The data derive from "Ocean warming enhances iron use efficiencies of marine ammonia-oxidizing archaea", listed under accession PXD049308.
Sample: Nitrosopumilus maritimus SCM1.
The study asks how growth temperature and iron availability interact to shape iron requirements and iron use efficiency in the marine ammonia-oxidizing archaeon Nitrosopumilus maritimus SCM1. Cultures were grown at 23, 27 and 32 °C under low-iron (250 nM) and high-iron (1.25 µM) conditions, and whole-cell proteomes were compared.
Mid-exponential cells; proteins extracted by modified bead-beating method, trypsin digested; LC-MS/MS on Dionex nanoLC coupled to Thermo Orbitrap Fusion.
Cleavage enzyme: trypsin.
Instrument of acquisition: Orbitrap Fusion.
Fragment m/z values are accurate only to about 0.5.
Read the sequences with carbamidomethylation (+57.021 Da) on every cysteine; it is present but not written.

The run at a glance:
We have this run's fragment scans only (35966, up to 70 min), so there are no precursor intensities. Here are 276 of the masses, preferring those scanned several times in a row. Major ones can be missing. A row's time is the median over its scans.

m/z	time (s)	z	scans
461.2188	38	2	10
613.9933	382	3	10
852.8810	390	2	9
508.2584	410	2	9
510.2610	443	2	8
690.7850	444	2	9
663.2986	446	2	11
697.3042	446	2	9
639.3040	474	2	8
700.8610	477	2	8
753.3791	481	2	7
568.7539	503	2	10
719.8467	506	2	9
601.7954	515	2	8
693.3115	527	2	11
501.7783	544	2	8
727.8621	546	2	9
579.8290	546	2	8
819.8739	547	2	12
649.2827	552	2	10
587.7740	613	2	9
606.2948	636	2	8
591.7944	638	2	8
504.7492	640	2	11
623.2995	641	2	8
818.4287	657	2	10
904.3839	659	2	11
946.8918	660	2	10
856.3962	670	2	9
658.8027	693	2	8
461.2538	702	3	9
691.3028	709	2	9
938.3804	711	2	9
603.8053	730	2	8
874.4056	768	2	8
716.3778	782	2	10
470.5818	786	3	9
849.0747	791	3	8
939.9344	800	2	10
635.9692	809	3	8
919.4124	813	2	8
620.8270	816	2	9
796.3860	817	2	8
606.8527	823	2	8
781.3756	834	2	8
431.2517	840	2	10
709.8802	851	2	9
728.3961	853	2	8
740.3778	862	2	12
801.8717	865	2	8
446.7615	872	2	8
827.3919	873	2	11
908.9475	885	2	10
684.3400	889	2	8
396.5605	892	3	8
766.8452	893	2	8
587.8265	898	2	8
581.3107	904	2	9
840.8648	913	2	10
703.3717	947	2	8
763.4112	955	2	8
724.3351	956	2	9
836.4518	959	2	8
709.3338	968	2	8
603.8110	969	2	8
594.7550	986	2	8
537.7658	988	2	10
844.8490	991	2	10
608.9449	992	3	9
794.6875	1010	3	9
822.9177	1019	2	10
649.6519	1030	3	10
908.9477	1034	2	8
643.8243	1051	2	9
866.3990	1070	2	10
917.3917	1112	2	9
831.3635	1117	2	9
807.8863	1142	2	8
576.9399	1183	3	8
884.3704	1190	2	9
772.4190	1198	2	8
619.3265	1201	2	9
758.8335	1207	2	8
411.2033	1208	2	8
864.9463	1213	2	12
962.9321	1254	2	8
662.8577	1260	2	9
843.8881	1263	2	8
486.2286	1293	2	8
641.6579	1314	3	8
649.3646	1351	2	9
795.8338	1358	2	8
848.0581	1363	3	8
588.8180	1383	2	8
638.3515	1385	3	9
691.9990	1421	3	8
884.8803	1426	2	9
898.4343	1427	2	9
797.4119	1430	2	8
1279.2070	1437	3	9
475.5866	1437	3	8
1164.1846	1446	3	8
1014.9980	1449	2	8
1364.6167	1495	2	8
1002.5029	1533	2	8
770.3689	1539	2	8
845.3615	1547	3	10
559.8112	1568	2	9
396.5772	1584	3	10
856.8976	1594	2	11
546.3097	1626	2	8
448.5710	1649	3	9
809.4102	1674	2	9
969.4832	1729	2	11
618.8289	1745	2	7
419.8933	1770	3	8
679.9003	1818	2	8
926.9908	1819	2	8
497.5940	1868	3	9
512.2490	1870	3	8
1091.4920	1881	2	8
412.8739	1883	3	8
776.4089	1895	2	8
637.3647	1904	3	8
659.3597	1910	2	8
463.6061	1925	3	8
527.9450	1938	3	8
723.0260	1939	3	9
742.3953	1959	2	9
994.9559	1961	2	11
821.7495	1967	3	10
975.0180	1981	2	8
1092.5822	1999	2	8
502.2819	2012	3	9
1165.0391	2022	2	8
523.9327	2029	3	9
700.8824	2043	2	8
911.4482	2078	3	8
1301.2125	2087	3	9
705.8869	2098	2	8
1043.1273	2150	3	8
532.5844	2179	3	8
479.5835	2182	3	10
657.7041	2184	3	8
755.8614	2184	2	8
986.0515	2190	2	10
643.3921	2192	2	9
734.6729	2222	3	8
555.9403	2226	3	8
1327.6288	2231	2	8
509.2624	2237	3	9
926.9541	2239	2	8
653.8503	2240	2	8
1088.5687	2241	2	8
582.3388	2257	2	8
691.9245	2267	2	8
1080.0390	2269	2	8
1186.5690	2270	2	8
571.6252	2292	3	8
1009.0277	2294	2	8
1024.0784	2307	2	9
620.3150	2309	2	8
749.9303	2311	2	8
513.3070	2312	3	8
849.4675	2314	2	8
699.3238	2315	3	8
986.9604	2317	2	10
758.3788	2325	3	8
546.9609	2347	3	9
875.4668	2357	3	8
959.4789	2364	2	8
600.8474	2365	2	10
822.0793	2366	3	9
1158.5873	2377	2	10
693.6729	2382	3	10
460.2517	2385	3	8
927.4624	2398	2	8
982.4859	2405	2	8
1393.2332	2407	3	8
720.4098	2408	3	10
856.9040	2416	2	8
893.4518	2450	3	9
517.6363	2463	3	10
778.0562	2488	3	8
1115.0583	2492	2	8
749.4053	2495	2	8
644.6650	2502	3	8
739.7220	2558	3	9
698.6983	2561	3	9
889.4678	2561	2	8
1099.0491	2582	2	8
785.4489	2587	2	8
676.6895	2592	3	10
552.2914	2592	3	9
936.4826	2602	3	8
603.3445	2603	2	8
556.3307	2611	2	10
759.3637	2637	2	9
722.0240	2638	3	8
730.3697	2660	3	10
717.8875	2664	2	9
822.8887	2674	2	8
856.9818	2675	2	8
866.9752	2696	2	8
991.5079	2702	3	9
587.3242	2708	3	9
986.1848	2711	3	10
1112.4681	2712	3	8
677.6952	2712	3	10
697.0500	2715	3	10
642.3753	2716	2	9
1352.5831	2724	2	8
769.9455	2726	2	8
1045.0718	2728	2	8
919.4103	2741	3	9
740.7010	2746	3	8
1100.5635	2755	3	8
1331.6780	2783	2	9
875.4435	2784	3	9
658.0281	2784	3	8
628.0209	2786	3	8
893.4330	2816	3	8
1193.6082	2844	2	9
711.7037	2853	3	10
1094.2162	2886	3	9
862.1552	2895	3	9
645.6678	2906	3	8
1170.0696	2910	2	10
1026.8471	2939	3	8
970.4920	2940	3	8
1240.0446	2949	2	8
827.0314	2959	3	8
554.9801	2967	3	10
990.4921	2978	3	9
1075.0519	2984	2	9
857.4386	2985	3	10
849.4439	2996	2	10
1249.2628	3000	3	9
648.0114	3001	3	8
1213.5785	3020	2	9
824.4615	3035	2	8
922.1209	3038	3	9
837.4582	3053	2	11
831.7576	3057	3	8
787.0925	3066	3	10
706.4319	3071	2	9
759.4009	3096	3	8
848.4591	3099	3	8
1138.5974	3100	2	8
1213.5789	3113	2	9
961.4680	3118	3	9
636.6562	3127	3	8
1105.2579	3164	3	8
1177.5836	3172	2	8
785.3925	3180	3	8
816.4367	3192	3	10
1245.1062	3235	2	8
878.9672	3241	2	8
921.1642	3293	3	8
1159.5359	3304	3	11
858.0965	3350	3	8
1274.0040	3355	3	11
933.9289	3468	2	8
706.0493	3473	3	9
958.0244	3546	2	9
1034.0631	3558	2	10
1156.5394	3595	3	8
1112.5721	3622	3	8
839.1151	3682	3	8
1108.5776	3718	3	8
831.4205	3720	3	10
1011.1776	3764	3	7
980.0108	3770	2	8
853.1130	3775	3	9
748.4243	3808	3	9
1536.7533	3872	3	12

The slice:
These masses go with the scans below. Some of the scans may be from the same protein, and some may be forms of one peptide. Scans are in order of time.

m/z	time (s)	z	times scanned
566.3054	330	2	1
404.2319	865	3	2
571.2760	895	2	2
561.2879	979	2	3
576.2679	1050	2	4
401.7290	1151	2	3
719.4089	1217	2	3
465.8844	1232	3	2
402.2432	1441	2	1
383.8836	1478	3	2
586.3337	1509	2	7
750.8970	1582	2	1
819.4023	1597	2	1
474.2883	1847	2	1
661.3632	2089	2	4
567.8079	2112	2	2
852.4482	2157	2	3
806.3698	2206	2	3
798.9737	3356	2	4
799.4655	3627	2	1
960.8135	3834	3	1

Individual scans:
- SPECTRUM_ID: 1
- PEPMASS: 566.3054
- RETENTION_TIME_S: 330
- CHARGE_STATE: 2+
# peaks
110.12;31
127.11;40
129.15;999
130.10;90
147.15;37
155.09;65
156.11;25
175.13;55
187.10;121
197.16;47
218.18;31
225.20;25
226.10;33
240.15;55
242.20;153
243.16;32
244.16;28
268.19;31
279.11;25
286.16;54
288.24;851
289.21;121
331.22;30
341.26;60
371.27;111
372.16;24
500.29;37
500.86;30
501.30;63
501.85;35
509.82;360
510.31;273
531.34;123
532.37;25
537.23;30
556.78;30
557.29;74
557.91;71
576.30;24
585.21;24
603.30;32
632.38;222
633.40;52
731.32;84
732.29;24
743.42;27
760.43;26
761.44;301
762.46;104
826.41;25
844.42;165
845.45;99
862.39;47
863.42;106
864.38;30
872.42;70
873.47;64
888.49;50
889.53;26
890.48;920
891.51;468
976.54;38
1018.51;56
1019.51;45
Candidate: IKEETGADIR (prob. 99%)
Source protein: Proline--tRNA ligase (proS, A9A3C5)
Matched peaks:
175.13 y1
225.20 b2-NH3
242.20 b2
288.24 y2
371.27 b3
372.16 b3 13C
500.29 b4
509.82 y9++
531.34 y5
532.37 y5 13C
557.29 parent-H2O++
632.38 y6
633.40 y6 13C
743.42 y7-H2O
761.44 y7
762.46 y7 13C
826.41 b8-H2O
844.42 b8
845.45 b8 13C
872.42 y8-H2O
890.48 y8
891.51 y8 13C
1018.51 y9
1019.51 y9 13C

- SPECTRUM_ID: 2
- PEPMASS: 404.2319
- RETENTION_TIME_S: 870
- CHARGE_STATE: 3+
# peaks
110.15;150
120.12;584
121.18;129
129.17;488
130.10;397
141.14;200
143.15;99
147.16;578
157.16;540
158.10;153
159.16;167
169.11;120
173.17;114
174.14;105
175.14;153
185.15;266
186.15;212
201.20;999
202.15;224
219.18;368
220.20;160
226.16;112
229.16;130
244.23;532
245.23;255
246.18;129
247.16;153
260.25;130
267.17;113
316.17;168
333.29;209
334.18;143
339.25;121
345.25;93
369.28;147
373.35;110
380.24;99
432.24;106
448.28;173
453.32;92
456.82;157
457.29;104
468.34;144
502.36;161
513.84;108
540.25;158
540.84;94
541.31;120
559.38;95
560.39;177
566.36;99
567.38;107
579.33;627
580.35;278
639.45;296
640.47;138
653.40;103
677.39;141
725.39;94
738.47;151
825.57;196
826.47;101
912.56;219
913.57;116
Candidate: LANSSVHELLK (prob. 99%)
Source protein: Histidine kinase (Nmar_0189, A9A1W4)
Matched peaks:
110.15 imm. H
129.17 y1-H2O
147.16 y1
157.16 a2
185.15 b2
260.25 y2
373.35 y3
456.82 y8++
502.36 y4
513.84 y9++
639.45 y5
640.47 y5 13C
738.47 y6
825.57 y7
826.47 y7 13C
912.56 y8
913.57 y8 13C

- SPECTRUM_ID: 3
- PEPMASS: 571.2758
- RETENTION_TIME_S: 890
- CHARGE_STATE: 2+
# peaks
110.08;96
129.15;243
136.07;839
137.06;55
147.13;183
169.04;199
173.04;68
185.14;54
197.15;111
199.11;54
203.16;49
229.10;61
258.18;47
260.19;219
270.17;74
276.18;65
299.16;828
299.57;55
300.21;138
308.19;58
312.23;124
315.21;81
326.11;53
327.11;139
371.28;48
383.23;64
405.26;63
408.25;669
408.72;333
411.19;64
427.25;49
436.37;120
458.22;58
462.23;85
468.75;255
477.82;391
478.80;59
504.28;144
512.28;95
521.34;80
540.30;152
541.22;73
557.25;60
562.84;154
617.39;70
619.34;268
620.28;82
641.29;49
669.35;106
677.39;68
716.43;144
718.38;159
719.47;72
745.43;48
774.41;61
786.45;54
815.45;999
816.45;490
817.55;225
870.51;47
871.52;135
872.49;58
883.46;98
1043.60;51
Candidate: YYPVDVEEK (prob. 99%)
Source protein: HVO-0163 N-terminal HTH domain-containing protein (Nmar_1276, A9A1J3)
Matched peaks:
129.15 y1-H2O
147.13 y1
258.18 y2-H2O
276.18 y2
299.16 a2
327.11 b2
405.26 y3
408.25 y7++
504.28 y4
619.34 y5
718.38 y6
815.45 y7
816.45 y7 13C

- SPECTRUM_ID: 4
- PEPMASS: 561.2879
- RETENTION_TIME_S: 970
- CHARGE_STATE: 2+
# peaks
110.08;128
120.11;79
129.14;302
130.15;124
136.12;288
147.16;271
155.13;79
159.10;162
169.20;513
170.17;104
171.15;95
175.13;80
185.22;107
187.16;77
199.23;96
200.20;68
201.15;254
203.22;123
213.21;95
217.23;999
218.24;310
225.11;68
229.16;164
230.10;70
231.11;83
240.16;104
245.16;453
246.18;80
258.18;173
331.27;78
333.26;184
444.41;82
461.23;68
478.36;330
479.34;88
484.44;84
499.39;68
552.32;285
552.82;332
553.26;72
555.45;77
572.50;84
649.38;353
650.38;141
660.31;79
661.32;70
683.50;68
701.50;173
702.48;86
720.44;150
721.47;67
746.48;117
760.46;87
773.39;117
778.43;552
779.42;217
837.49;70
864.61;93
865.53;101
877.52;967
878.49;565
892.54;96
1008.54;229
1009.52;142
Candidate: IMVEGNPSFK (prob. 99%)
Source protein: HVO-0163 N-terminal HTH domain-containing protein (Nmar_1276, A9A1J3)
Matched peaks:
120.11 imm. F
129.14 y1-H2O
147.16 y1
217.23 a2
245.16 b2
461.23 y4-NH3
478.36 y4
479.34 y4 13C
552.32 parent-H2O++
649.38 y6
650.38 y6 13C
778.43 y7
779.42 y7 13C
877.52 y8
878.49 y8 13C
1008.54 y9
1009.52 y9 13C

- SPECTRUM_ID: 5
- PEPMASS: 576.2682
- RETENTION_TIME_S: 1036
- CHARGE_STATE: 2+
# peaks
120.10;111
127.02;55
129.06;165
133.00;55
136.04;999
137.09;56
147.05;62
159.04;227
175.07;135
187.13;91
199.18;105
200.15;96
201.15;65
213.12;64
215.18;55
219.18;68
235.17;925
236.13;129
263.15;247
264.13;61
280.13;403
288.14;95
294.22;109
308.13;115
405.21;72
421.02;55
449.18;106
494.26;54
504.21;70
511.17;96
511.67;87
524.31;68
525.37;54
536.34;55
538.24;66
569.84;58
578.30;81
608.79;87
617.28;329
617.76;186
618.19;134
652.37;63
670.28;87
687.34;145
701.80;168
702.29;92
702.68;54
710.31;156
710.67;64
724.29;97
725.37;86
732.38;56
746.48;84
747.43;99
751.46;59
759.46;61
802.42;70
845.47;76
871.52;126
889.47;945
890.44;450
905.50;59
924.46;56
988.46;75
Candidate: YVSDYTEFK (prob. 99%)
Source protein: Proline--tRNA ligase (proS, A9A3C5)
Matched peaks:
120.10 imm. F
129.06 y1-H2O
147.05 y1
235.17 a2
263.15 b2
294.22 y2
405.21 y3-H2O
524.31 y4
670.28 y5-NH3
687.34 y5
802.42 y6
889.47 y7
890.44 y7 13C
988.46 y8

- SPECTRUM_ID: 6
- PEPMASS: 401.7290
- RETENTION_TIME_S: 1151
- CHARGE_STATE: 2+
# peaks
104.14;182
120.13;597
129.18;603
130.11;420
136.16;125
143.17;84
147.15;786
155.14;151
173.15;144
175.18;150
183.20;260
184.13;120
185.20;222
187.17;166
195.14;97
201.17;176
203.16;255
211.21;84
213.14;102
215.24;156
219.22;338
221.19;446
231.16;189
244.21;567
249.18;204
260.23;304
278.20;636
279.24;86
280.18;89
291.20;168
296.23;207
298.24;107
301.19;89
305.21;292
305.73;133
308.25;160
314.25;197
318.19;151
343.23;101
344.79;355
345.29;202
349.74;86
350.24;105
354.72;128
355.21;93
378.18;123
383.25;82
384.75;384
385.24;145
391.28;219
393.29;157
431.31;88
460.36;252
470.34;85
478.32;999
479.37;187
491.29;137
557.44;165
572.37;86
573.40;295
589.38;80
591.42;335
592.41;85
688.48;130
Candidate: NPLSIMK (prob. 99%)
Source protein: Histidine kinase (Nmar_0189, A9A1W4)
Matched peaks:
104.14 imm. M
129.18 y1-H2O
147.15 y1
195.14 b2-NH3
260.23 y2-H2O
278.20 y2
296.23 y5++
308.25 b3-NH3
344.79 y6++
391.28 y3
478.32 y4
479.37 y4 13C
573.40 y5-H2O
591.42 y5
592.41 y5 13C
688.48 y6

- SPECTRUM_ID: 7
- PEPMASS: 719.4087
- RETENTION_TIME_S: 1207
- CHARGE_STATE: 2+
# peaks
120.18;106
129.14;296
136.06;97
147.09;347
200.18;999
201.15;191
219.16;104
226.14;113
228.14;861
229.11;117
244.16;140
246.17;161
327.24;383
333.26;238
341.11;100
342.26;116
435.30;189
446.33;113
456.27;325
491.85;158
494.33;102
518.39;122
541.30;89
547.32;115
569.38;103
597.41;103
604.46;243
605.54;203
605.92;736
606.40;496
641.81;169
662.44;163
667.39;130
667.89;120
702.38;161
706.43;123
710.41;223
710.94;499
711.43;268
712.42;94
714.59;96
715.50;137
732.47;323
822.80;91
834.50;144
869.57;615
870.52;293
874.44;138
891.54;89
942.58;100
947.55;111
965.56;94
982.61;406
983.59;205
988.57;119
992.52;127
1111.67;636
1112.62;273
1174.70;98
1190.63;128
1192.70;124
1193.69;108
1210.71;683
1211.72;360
Candidate: NIVELHQGTISVK (prob. 99%)
Source protein: Histidine kinase (Nmar_0189, A9A1W4)
Matched peaks:
129.14 y1-H2O
147.09 y1
200.18 a2
228.14 b2
246.17 y2
327.24 b3
333.26 y3
435.30 y8++
446.33 y4
456.27 b4
491.85 y9++
541.30 a5
547.32 y5
569.38 b5
604.46 y6
605.92 y11++
662.44 y12++
706.43 b6
710.41 parent-H2O++
732.47 y7
834.50 b7
869.57 y8
870.52 y8 13C
874.44 b8-NH3
891.54 b8
965.56 y9-NH3
982.61 y9
983.59 y9 13C
992.52 b9
1111.67 y10
1112.62 y10 13C
1174.70 b11-H2O
1192.70 b11
1210.71 y11
1211.72 y11 13C

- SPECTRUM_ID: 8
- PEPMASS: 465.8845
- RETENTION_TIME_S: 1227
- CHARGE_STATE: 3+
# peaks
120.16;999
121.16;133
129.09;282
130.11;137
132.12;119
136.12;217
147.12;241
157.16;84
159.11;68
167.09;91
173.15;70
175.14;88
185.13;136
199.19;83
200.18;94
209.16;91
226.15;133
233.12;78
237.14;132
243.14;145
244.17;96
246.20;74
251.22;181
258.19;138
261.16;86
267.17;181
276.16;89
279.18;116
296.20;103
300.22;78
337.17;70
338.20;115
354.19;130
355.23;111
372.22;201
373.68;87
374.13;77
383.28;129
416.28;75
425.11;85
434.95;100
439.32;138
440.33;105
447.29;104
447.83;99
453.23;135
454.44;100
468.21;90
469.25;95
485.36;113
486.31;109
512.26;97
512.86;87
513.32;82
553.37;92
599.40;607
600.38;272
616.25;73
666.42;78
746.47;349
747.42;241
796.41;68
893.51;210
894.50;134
Candidate: NQEMFFSEHVK (prob. 99%)
Source protein: Histidine kinase (Nmar_0189, A9A1W4)
Matched peaks:
120.16 imm. F
147.12 y1
226.15 b2-NH3
243.14 b2
246.20 y2
300.22 y5++
354.19 b3-H2O
372.22 b3
373.68 y6++
383.28 y3
447.29 y7++
512.26 y4
512.86 y8++
599.40 y5
600.38 y5 13C
616.25 b10-H2O++
746.47 y6
893.51 y7
894.50 y7 13C

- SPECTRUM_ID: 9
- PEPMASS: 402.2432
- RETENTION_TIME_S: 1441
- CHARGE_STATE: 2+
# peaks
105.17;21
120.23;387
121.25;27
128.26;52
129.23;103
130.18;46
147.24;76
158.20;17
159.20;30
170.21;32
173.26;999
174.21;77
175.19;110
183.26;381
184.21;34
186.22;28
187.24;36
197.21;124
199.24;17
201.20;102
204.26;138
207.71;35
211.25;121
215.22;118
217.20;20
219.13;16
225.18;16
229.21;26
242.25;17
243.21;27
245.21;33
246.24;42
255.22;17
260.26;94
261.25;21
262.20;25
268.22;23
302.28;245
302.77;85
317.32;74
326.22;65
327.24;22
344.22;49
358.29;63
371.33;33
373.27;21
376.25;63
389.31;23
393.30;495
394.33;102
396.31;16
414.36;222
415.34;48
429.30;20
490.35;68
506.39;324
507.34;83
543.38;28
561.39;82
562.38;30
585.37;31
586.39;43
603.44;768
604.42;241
Candidate: SIPIFAR (prob. 99%)
Source protein: Proline--tRNA ligase (proS, A9A3C5)
Matched peaks:
120.23 imm. F
173.26 a2
175.19 y1
183.26 b2-H2O
201.20 b2
229.21 y2-NH3
246.24 y2
302.28 y5++
376.25 y3-NH3
506.39 y4
507.34 y4 13C
586.39 y5-NH3
603.44 y5
604.42 y5 13C

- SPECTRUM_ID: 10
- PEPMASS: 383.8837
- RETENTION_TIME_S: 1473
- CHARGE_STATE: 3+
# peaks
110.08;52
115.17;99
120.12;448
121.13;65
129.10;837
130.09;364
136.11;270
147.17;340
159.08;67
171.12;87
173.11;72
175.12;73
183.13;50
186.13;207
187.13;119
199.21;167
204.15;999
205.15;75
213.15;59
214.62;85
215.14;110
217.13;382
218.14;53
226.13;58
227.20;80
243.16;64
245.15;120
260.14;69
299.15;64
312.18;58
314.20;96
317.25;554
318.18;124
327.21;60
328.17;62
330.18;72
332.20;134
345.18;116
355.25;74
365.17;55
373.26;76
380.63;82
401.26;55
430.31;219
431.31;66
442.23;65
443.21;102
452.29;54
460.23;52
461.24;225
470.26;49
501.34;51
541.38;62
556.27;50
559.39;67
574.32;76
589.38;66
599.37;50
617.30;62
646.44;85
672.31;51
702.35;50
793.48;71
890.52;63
Candidate: MKPFSEIIGK (prob. 99%)
Source protein: 3-isopropylmalate dehydratase, small subunit (Nmar_0421, A9A5B8)
Matched peaks:
120.12 imm. F
129.10 y1-H2O
147.17 y1
186.13 y2-H2O
204.15 y2
243.16 b2-NH3
260.14 b2
317.25 y3
430.31 y4
431.31 y4 13C
541.38 y5-H2O
559.39 y5
574.32 b5-NH3
646.44 y6
702.35 b6-H2O
793.48 y7
890.52 y8

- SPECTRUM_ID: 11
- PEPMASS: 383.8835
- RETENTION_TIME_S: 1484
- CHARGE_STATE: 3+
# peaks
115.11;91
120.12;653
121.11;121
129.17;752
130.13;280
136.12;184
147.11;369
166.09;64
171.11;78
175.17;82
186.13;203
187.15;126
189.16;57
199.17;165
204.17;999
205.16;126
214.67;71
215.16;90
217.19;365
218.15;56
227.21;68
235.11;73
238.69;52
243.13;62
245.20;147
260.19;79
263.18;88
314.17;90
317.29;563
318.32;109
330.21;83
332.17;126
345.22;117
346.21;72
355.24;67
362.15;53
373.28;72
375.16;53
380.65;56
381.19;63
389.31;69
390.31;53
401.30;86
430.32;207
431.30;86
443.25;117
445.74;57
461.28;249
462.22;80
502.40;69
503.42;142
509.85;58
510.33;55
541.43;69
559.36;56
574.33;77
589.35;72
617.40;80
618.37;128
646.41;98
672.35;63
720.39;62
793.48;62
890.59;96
Same precursor as scan 10 and at about the same time. Recurring here: that scan's y1, y2, y3, y4, y5, y6, y7 and y8.
Candidate: MKPFSEIIGK (prob. 99%)
Source protein: 3-isopropylmalate dehydratase, small subunit (Nmar_0421, A9A5B8)
Matched peaks:
120.12 imm. F
129.17 y1-H2O
147.11 y1
186.13 y2-H2O
204.17 y2
243.13 b2-NH3
260.19 b2
317.29 y3
430.32 y4
445.74 y8++
502.40 b9++
509.85 y9++
559.36 y5
574.33 b5-NH3
646.41 y6
720.39 b6
793.48 y7
890.59 y8

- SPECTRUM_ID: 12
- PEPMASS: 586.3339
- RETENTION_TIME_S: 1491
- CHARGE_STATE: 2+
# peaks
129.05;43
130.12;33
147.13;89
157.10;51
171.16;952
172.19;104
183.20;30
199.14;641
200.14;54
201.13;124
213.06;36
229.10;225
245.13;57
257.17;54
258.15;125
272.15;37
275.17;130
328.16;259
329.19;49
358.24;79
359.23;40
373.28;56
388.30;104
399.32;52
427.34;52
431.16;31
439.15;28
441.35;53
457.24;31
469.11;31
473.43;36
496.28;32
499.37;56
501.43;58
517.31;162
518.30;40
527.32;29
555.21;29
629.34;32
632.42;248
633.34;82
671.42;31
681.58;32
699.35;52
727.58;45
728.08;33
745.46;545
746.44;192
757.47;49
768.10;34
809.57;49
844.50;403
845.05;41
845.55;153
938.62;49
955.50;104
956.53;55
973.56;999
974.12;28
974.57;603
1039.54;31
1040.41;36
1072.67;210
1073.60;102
Candidate: VVEVLDEIQK (prob. 99%)
Source protein: Proline--tRNA ligase (proS, A9A3C5)
Matched peaks:
129.05 y1-H2O
147.13 y1
171.16 a2
199.14 b2
257.17 y2-H2O
258.15 y2-NH3
275.17 y2
328.16 b3
373.28 y6++
388.30 y3
399.32 a4
427.34 b4
499.37 y4-H2O
517.31 y4
518.30 y4 13C
632.42 y5
633.34 y5 13C
745.46 y6
746.44 y6 13C
844.50 y7
955.50 y8-H2O
973.56 y8
1072.67 y9
1073.60 y9 13C

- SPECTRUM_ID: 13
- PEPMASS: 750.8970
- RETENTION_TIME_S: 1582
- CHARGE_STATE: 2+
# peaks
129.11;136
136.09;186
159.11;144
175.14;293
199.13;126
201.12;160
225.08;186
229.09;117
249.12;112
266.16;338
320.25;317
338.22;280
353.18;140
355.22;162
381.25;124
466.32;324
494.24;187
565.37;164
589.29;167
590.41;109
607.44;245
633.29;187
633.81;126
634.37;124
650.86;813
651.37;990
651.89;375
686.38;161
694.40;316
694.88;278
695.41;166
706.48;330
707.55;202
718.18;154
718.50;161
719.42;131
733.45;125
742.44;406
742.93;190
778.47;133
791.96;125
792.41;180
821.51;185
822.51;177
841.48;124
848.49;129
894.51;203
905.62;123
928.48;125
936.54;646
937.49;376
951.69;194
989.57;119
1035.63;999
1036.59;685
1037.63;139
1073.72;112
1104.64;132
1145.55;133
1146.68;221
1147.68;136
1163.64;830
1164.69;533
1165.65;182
Candidate: ISHQVDDVLGYVR (prob. 99%)
Source protein: Histidine kinase (Nmar_0189, A9A1W4)
Matched peaks:
136.09 imm. Y
175.14 y1
201.12 b2
320.25 b3-H2O
338.22 b3
466.32 b4
494.24 y4
565.37 b5
607.44 y5
650.86 y11++
694.40 y12++
706.48 y6
778.47 b7-NH3
821.51 y7
894.51 b8
936.54 y8
937.49 y8 13C
989.57 b9-H2O
1035.63 y9
1036.59 y9 13C
1146.68 y10-NH3
1147.68 y10-NH3 13C
1163.64 y10
1164.69 y10 13C

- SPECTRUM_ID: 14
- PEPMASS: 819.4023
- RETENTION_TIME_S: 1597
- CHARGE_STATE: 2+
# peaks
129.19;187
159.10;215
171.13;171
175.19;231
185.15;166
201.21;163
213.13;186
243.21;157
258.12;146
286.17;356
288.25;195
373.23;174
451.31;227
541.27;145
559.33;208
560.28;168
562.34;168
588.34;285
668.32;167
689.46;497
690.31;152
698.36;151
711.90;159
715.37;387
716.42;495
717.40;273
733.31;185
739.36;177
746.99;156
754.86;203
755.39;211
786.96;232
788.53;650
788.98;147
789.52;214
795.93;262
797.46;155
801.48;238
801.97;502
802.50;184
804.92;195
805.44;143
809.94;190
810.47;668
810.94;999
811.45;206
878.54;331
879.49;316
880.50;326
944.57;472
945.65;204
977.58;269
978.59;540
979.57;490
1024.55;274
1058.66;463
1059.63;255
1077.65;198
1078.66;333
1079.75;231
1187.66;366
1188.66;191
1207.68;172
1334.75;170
Candidate: ESSFENGVVTHYLR (prob. 99%)
Source protein: HVO-0163 N-terminal HTH domain-containing protein (Nmar_1276, A9A1J3)
Matched peaks:
175.19 y1
286.17 b3-H2O
288.25 y2
451.31 y3 or b4
562.34 b5-H2O
588.34 y4
689.46 y5
690.31 y5 13C
733.31 b7-H2O
754.86 y13++
788.53 y6
810.47 parent-H2O++
944.57 y8
945.65 y8 13C
1058.66 y9
1059.63 y9 13C
1187.66 y10
1188.66 y10 13C
1334.75 y11

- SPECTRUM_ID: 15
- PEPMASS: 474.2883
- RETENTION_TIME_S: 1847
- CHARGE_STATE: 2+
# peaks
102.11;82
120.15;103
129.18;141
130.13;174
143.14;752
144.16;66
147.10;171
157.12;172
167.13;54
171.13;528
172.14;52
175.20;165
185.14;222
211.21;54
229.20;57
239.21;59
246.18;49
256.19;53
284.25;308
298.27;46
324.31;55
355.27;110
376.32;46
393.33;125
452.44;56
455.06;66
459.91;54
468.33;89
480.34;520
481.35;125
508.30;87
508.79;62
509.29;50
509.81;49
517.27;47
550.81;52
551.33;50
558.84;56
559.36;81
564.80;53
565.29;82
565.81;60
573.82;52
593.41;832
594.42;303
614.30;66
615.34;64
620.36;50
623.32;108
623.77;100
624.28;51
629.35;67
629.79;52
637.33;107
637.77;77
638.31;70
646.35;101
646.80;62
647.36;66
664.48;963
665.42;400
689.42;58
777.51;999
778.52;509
Candidate: AVLALSFAR (prob. 99%)
Source protein: 3-isopropylmalate dehydratase, small subunit (Nmar_0421, A9A5B8)
Matched peaks:
120.15 imm. F
143.14 a2
157.12 y1-H2O
171.13 b2
175.20 y1
229.20 y2-NH3
246.18 y2
256.19 a3
284.25 b3
355.27 b4
376.32 y3-NH3
393.33 y3
468.33 b5
480.34 y4
481.35 y4 13C
593.41 y5
594.42 y5 13C
646.35 y6-H2O
664.48 y6
665.42 y6 13C
777.51 y7
778.52 y7 13C

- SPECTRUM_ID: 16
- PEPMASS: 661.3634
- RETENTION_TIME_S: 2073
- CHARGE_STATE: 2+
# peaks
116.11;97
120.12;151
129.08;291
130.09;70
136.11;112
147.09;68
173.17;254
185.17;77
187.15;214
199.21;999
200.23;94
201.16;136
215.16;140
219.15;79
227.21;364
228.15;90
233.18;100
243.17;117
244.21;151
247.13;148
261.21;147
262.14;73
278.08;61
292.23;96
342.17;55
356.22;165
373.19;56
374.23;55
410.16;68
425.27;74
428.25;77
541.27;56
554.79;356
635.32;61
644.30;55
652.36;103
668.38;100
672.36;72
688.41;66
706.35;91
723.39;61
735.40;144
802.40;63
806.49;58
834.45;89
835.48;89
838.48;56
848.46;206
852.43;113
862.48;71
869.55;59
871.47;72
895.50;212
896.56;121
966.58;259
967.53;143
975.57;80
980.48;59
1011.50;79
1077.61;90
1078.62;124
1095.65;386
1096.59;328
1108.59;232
Candidate: IIEAGGLFNYKP (prob. 99%)
Source protein: 3-isopropylmalate dehydratase, small subunit (Nmar_0421, A9A5B8)
Matched peaks:
116.11 y1
120.12 imm. F
136.11 imm. Y
199.21 a2
227.21 b2
244.21 y2
356.22 b3
541.27 b6
652.36 parent-H2O++
668.38 y5
838.48 y7
895.50 y8
896.56 y8 13C
966.58 y9
967.53 y9 13C
1077.61 y10-H2O
1078.62 b10
1095.65 y10
1096.59 y10 13C

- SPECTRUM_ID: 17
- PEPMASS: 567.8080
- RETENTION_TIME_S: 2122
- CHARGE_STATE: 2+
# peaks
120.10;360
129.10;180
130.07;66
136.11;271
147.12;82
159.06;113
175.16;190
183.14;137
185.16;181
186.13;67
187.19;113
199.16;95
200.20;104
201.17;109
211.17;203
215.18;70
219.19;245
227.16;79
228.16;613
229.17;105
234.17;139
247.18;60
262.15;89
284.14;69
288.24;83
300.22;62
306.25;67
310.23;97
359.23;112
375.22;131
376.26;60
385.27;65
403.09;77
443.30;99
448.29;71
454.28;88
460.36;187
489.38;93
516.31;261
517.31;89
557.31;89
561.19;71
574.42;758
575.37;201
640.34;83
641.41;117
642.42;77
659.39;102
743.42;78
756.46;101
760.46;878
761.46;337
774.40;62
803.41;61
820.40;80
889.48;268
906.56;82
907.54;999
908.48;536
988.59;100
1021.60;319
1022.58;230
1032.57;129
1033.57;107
Candidate: INFWNTALR (prob. 99%)
Source protein: Proline--tRNA ligase (proS, A9A3C5)
Matched peaks:
120.10 imm. F
159.06 imm. W
175.16 y1
200.20 a2
211.17 b2-NH3
228.16 b2
288.24 y2
359.23 y3
375.22 b3
443.30 y4-NH3
454.28 y7++
460.36 y4
557.31 y5-NH3
561.19 b4
574.42 y5
575.37 y5 13C
743.42 y6-NH3
760.46 y6
761.46 y6 13C
889.48 y7-H2O
907.54 y7
908.48 y7 13C
1021.60 y8
1022.58 y8 13C

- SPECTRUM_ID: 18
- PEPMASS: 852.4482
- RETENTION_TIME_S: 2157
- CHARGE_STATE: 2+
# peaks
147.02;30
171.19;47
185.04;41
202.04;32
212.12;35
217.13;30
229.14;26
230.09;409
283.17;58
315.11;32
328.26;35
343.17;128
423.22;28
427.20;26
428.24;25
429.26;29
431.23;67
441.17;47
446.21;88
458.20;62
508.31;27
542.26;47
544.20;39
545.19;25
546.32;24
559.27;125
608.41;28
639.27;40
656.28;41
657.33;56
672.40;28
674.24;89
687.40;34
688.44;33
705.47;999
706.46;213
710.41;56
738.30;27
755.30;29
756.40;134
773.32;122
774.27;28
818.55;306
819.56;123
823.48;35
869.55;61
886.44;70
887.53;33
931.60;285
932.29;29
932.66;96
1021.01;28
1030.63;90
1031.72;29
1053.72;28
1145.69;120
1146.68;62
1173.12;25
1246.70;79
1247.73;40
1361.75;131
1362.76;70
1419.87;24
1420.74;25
Candidate: DNIDTDVIIPGQYLK (prob. 99%)
Source protein: 3-isopropylmalate dehydratase, small subunit (Nmar_0421, A9A5B8)
Matched peaks:
147.02 y1
202.04 a2
212.12 b2-H2O
230.09 b2
315.11 a3
343.17 b3
423.22 y3
441.17 b4-NH3
458.20 b4
542.26 b5-NH3
559.27 b5
608.41 y5
656.28 b6-H2O
657.33 b6-NH3
674.24 b6
687.40 y6-H2O
705.47 y6
706.46 y6 13C
755.30 b7-H2O
756.40 b7-NH3
773.32 b7
774.27 b7 13C
818.55 y7
819.56 y7 13C
869.55 b8-NH3
886.44 b8
887.53 b8 13C
931.60 y8
1030.63 y9
1031.72 y9 13C
1145.69 y10
1146.68 y10 13C
1246.70 y11
1247.73 y11 13C
1361.75 y12
1362.76 y12 13C

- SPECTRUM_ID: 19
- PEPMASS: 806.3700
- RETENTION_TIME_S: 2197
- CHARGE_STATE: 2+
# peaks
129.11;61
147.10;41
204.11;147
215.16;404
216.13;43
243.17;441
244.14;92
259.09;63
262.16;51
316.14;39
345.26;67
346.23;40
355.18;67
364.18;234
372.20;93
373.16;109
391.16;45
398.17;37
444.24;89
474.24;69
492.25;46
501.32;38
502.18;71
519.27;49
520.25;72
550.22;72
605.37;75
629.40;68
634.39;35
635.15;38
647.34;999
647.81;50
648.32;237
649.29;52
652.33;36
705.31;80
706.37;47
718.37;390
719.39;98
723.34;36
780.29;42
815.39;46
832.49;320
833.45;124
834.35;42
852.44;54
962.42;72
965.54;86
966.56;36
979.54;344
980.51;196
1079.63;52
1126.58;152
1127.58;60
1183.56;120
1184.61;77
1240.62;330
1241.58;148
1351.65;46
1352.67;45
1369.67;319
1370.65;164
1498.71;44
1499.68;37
Candidate: IEEGGFFNAPWCGK (prob. 99%)
Source protein: Proline--tRNA ligase (proS, A9A3C5)
Matched peaks:
129.11 y1-H2O
147.10 y1
204.11 y2
215.16 a2
243.17 b2
355.18 b3-NH3
364.18 y3
372.20 b3
550.22 y4
605.37 a6
629.40 y5-H2O
647.34 y5
718.37 y6
719.39 y6 13C
780.29 b7
815.39 y7-NH3
832.49 y7
833.45 y7 13C
962.42 y8-NH3
965.54 b9
966.56 b9 13C
979.54 y8
980.51 y8 13C
1126.58 y9
1127.58 y9 13C
1183.56 y10
1184.61 y10 13C
1240.62 y11
1241.58 y11 13C
1351.65 y12-H2O
1369.67 y12
1370.65 y12 13C
1498.71 y13
1499.68 y13 13C

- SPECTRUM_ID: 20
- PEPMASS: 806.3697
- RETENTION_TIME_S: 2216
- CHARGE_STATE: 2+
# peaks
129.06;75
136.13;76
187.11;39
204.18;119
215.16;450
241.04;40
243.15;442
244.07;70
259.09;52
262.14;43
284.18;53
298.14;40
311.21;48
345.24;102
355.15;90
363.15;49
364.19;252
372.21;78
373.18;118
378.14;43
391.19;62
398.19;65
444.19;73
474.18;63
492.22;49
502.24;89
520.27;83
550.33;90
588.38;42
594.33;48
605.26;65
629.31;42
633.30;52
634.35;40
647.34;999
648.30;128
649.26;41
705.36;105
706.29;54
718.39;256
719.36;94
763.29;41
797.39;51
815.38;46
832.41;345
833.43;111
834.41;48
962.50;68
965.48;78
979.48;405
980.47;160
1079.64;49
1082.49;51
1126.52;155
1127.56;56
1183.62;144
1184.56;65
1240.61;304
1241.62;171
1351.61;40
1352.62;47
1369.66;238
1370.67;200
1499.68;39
The same precursor as scan 19 and at about the same time. The peaks in common include scan 19's y5, y6, y7, y8, y9, y10, y11 and y12.
Candidate: IEEGGFFNAPWCGK (prob. 99%)
Source protein: Proline--tRNA ligase (proS, A9A3C5)
Matched peaks:
129.06 y1-H2O
187.11 y2-NH3
204.18 y2
215.16 a2
243.15 b2
355.15 b3-NH3
364.19 y3
372.21 b3
550.33 y4
605.26 a6
629.31 y5-H2O
633.30 b6
647.34 y5
648.30 y5 13C
718.39 y6
719.36 y6 13C
797.39 parent-H2O++
815.38 y7-NH3
832.41 y7
833.43 y7 13C
962.50 y8-NH3
965.48 b9
979.48 y8
980.47 y8 13C
1126.52 y9
1127.56 y9 13C
1183.62 y10
1184.56 y10 13C
1240.61 y11
1241.62 y11 13C
1351.61 y12-H2O
1352.62 y12-NH3
1369.66 y12
1370.67 y12 13C

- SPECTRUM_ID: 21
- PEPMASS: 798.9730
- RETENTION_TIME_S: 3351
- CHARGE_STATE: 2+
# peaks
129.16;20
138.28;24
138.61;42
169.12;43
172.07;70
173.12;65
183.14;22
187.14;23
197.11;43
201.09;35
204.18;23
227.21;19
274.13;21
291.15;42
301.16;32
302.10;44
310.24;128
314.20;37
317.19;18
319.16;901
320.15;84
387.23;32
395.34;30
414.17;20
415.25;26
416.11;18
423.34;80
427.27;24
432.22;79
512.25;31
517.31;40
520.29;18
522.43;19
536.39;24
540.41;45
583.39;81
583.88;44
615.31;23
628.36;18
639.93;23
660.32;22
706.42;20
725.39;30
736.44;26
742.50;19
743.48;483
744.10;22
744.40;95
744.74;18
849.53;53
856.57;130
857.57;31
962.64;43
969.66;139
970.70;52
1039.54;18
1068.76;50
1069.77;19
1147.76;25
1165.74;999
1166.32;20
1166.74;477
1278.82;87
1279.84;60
Candidate: NGFLPVLIPESLLGK (prob. 99%)
Source protein: Proline--tRNA ligase (proS, A9A3C5)
Matched peaks:
129.16 y1-H2O
172.07 b2
187.14 y2-NH3
204.18 y2
291.15 a3
301.16 b3-H2O
302.10 b3-NH3
317.19 y3
319.16 b3
415.25 b4-NH3
432.22 b4
512.25 b5-NH3
517.31 y5
583.39 y11++
639.93 y12++
725.39 y7-H2O
743.48 y7
856.57 y8
857.57 y8 13C
969.66 y9
970.70 y9 13C
1068.76 y10
1069.77 y10 13C
1147.76 y11-H2O
1165.74 y11
1278.82 y12
1279.84 y12 13C

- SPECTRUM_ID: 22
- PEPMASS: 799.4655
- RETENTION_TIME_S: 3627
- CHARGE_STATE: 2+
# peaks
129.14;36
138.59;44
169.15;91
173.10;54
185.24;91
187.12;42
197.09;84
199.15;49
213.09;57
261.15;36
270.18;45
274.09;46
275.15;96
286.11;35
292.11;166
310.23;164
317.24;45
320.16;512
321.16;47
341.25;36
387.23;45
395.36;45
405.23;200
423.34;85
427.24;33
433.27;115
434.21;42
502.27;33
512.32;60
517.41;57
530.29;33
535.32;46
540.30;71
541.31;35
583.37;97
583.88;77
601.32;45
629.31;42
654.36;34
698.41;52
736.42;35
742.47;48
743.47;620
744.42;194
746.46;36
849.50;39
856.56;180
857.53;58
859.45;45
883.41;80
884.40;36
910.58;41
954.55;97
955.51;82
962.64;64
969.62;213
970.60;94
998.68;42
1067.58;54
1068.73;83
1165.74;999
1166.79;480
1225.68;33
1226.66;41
Against scan 21, this peptide measures about 0.99 Da heavier. Shared peaks include that scan's y3, y5, y7, y8, y9, y10, y11 and y11++.
Candidate: N(deam)GFLPVLIPESLLGK (prob. 98%)
Source protein: Proline--tRNA ligase (proS, A9A3C5)
Matched peaks:
129.14 y1-H2O
173.10 b2
187.12 y2-NH3
292.11 a3
317.24 y3
320.16 b3
405.23 a4
433.27 b4
434.21 b4 13C
502.27 a5
512.32 b5-H2O
517.41 y5
530.29 b5
583.37 y11++
601.32 a6
742.47 b7
743.47 y7
744.42 y7 13C
856.56 y8
857.53 y8 13C
969.62 y9
970.60 y9 13C
1068.73 y10
1165.74 y11
1166.79 y11 13C

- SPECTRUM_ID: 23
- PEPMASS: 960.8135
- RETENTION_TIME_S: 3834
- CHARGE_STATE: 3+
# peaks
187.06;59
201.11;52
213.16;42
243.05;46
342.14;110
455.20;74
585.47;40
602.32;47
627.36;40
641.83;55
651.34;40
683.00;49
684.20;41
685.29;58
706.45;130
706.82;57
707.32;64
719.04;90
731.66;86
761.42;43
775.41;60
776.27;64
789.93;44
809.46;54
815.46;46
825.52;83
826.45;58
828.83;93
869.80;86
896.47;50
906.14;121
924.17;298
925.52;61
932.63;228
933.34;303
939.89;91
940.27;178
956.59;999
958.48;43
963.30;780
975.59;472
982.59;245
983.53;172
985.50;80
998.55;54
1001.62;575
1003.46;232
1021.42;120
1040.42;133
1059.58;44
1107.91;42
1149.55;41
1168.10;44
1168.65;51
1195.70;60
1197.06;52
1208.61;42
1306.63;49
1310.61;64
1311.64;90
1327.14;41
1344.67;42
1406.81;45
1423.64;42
Candidate: LEFSDSGPGIPEDIIDNVFEPLFTTK (prob. 90%)
Source protein: Histidine kinase (Nmar_0189, A9A1W4)
Matched peaks:
243.05 b2
651.34 a6
706.45 y6
815.46 b8-H2O
939.89 y16++
975.59 a10
982.59 y8
983.53 y8 13C
985.50 b10-H2O
1003.46 b10
1195.70 y10
1310.61 y11
1344.67 b13
1406.81 y12-NH3
1423.64 y12

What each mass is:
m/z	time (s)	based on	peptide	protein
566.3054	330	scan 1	IKEETGADIR	proS
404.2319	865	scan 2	LANSSVHELLK	Histidine kinase (A9A1W4)
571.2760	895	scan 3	YYPVDVEEK	HVO-0163 N-terminal HTH domain-containing protein (A9A1J3)
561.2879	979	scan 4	IMVEGNPSFK	HVO-0163 N-terminal HTH domain-containing protein (A9A1J3)
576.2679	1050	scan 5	YVSDYTEFK	proS
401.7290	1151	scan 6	NPLSIMK	Histidine kinase (A9A1W4)
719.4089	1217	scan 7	NIVELHQGTISVK	Histidine kinase (A9A1W4)
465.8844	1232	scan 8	NQEMFFSEHVK	Histidine kinase (A9A1W4)
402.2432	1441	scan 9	SIPIFAR	proS
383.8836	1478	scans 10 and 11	MKPFSEIIGK	3-isopropylmalate dehydratase, small subunit (A9A5B8)
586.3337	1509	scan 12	VVEVLDEIQK	proS
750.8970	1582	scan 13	ISHQVDDVLGYVR	Histidine kinase (A9A1W4)
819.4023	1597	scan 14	ESSFENGVVTHYLR	HVO-0163 N-terminal HTH domain-containing protein (A9A1J3)
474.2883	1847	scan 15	AVLALSFAR	3-isopropylmalate dehydratase, small subunit (A9A5B8)
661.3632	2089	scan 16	IIEAGGLFNYKP	3-isopropylmalate dehydratase, small subunit (A9A5B8)
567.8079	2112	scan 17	INFWNTALR	proS
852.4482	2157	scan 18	DNIDTDVIIPGQYLK	3-isopropylmalate dehydratase, small subunit (A9A5B8)
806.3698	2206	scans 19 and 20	IEEGGFFNAPWCGK	proS
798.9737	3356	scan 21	NGFLPVLIPESLLGK	proS
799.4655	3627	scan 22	N(deam)GFLPVLIPESLLGK	proS
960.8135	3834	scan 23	LEFSDSGPGIPEDIIDNVFEPLFTTK	Histidine kinase (A9A1W4)

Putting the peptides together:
- Scans 1, 5, 9, 12, 17, 19, 20, 21 and 22: 7 peptides of Proline--tRNA ligase (proS, A9A3C5). These scans cover residues 67-81, 136-144, 385-394, 410-418, 421-434, 441-450 and 472-478 of its 480 residues.
- Scans 2, 6, 7, 8, 13 and 23: 6 peptides of Histidine kinase (Nmar_0189, A9A1W4). These scans cover residues 269-279, 393-399, 433-445, 451-461, 526-551 and 564-576 of its 598 residues.
- Scans 3, 4 and 14: 3 peptides of HVO-0163 N-terminal HTH domain-containing protein (Nmar_1276, A9A1J3). These scans cover residues 45-58, 77-85 and 105-114 of its 185 residues.
- Scans 10, 11, 15, 16 and 18: 4 peptides of 3-isopropylmalate dehydratase, small subunit (Nmar_0421, A9A5B8). These scans cover residues 11-25, 80-88 and 139-160 of its 160 residues.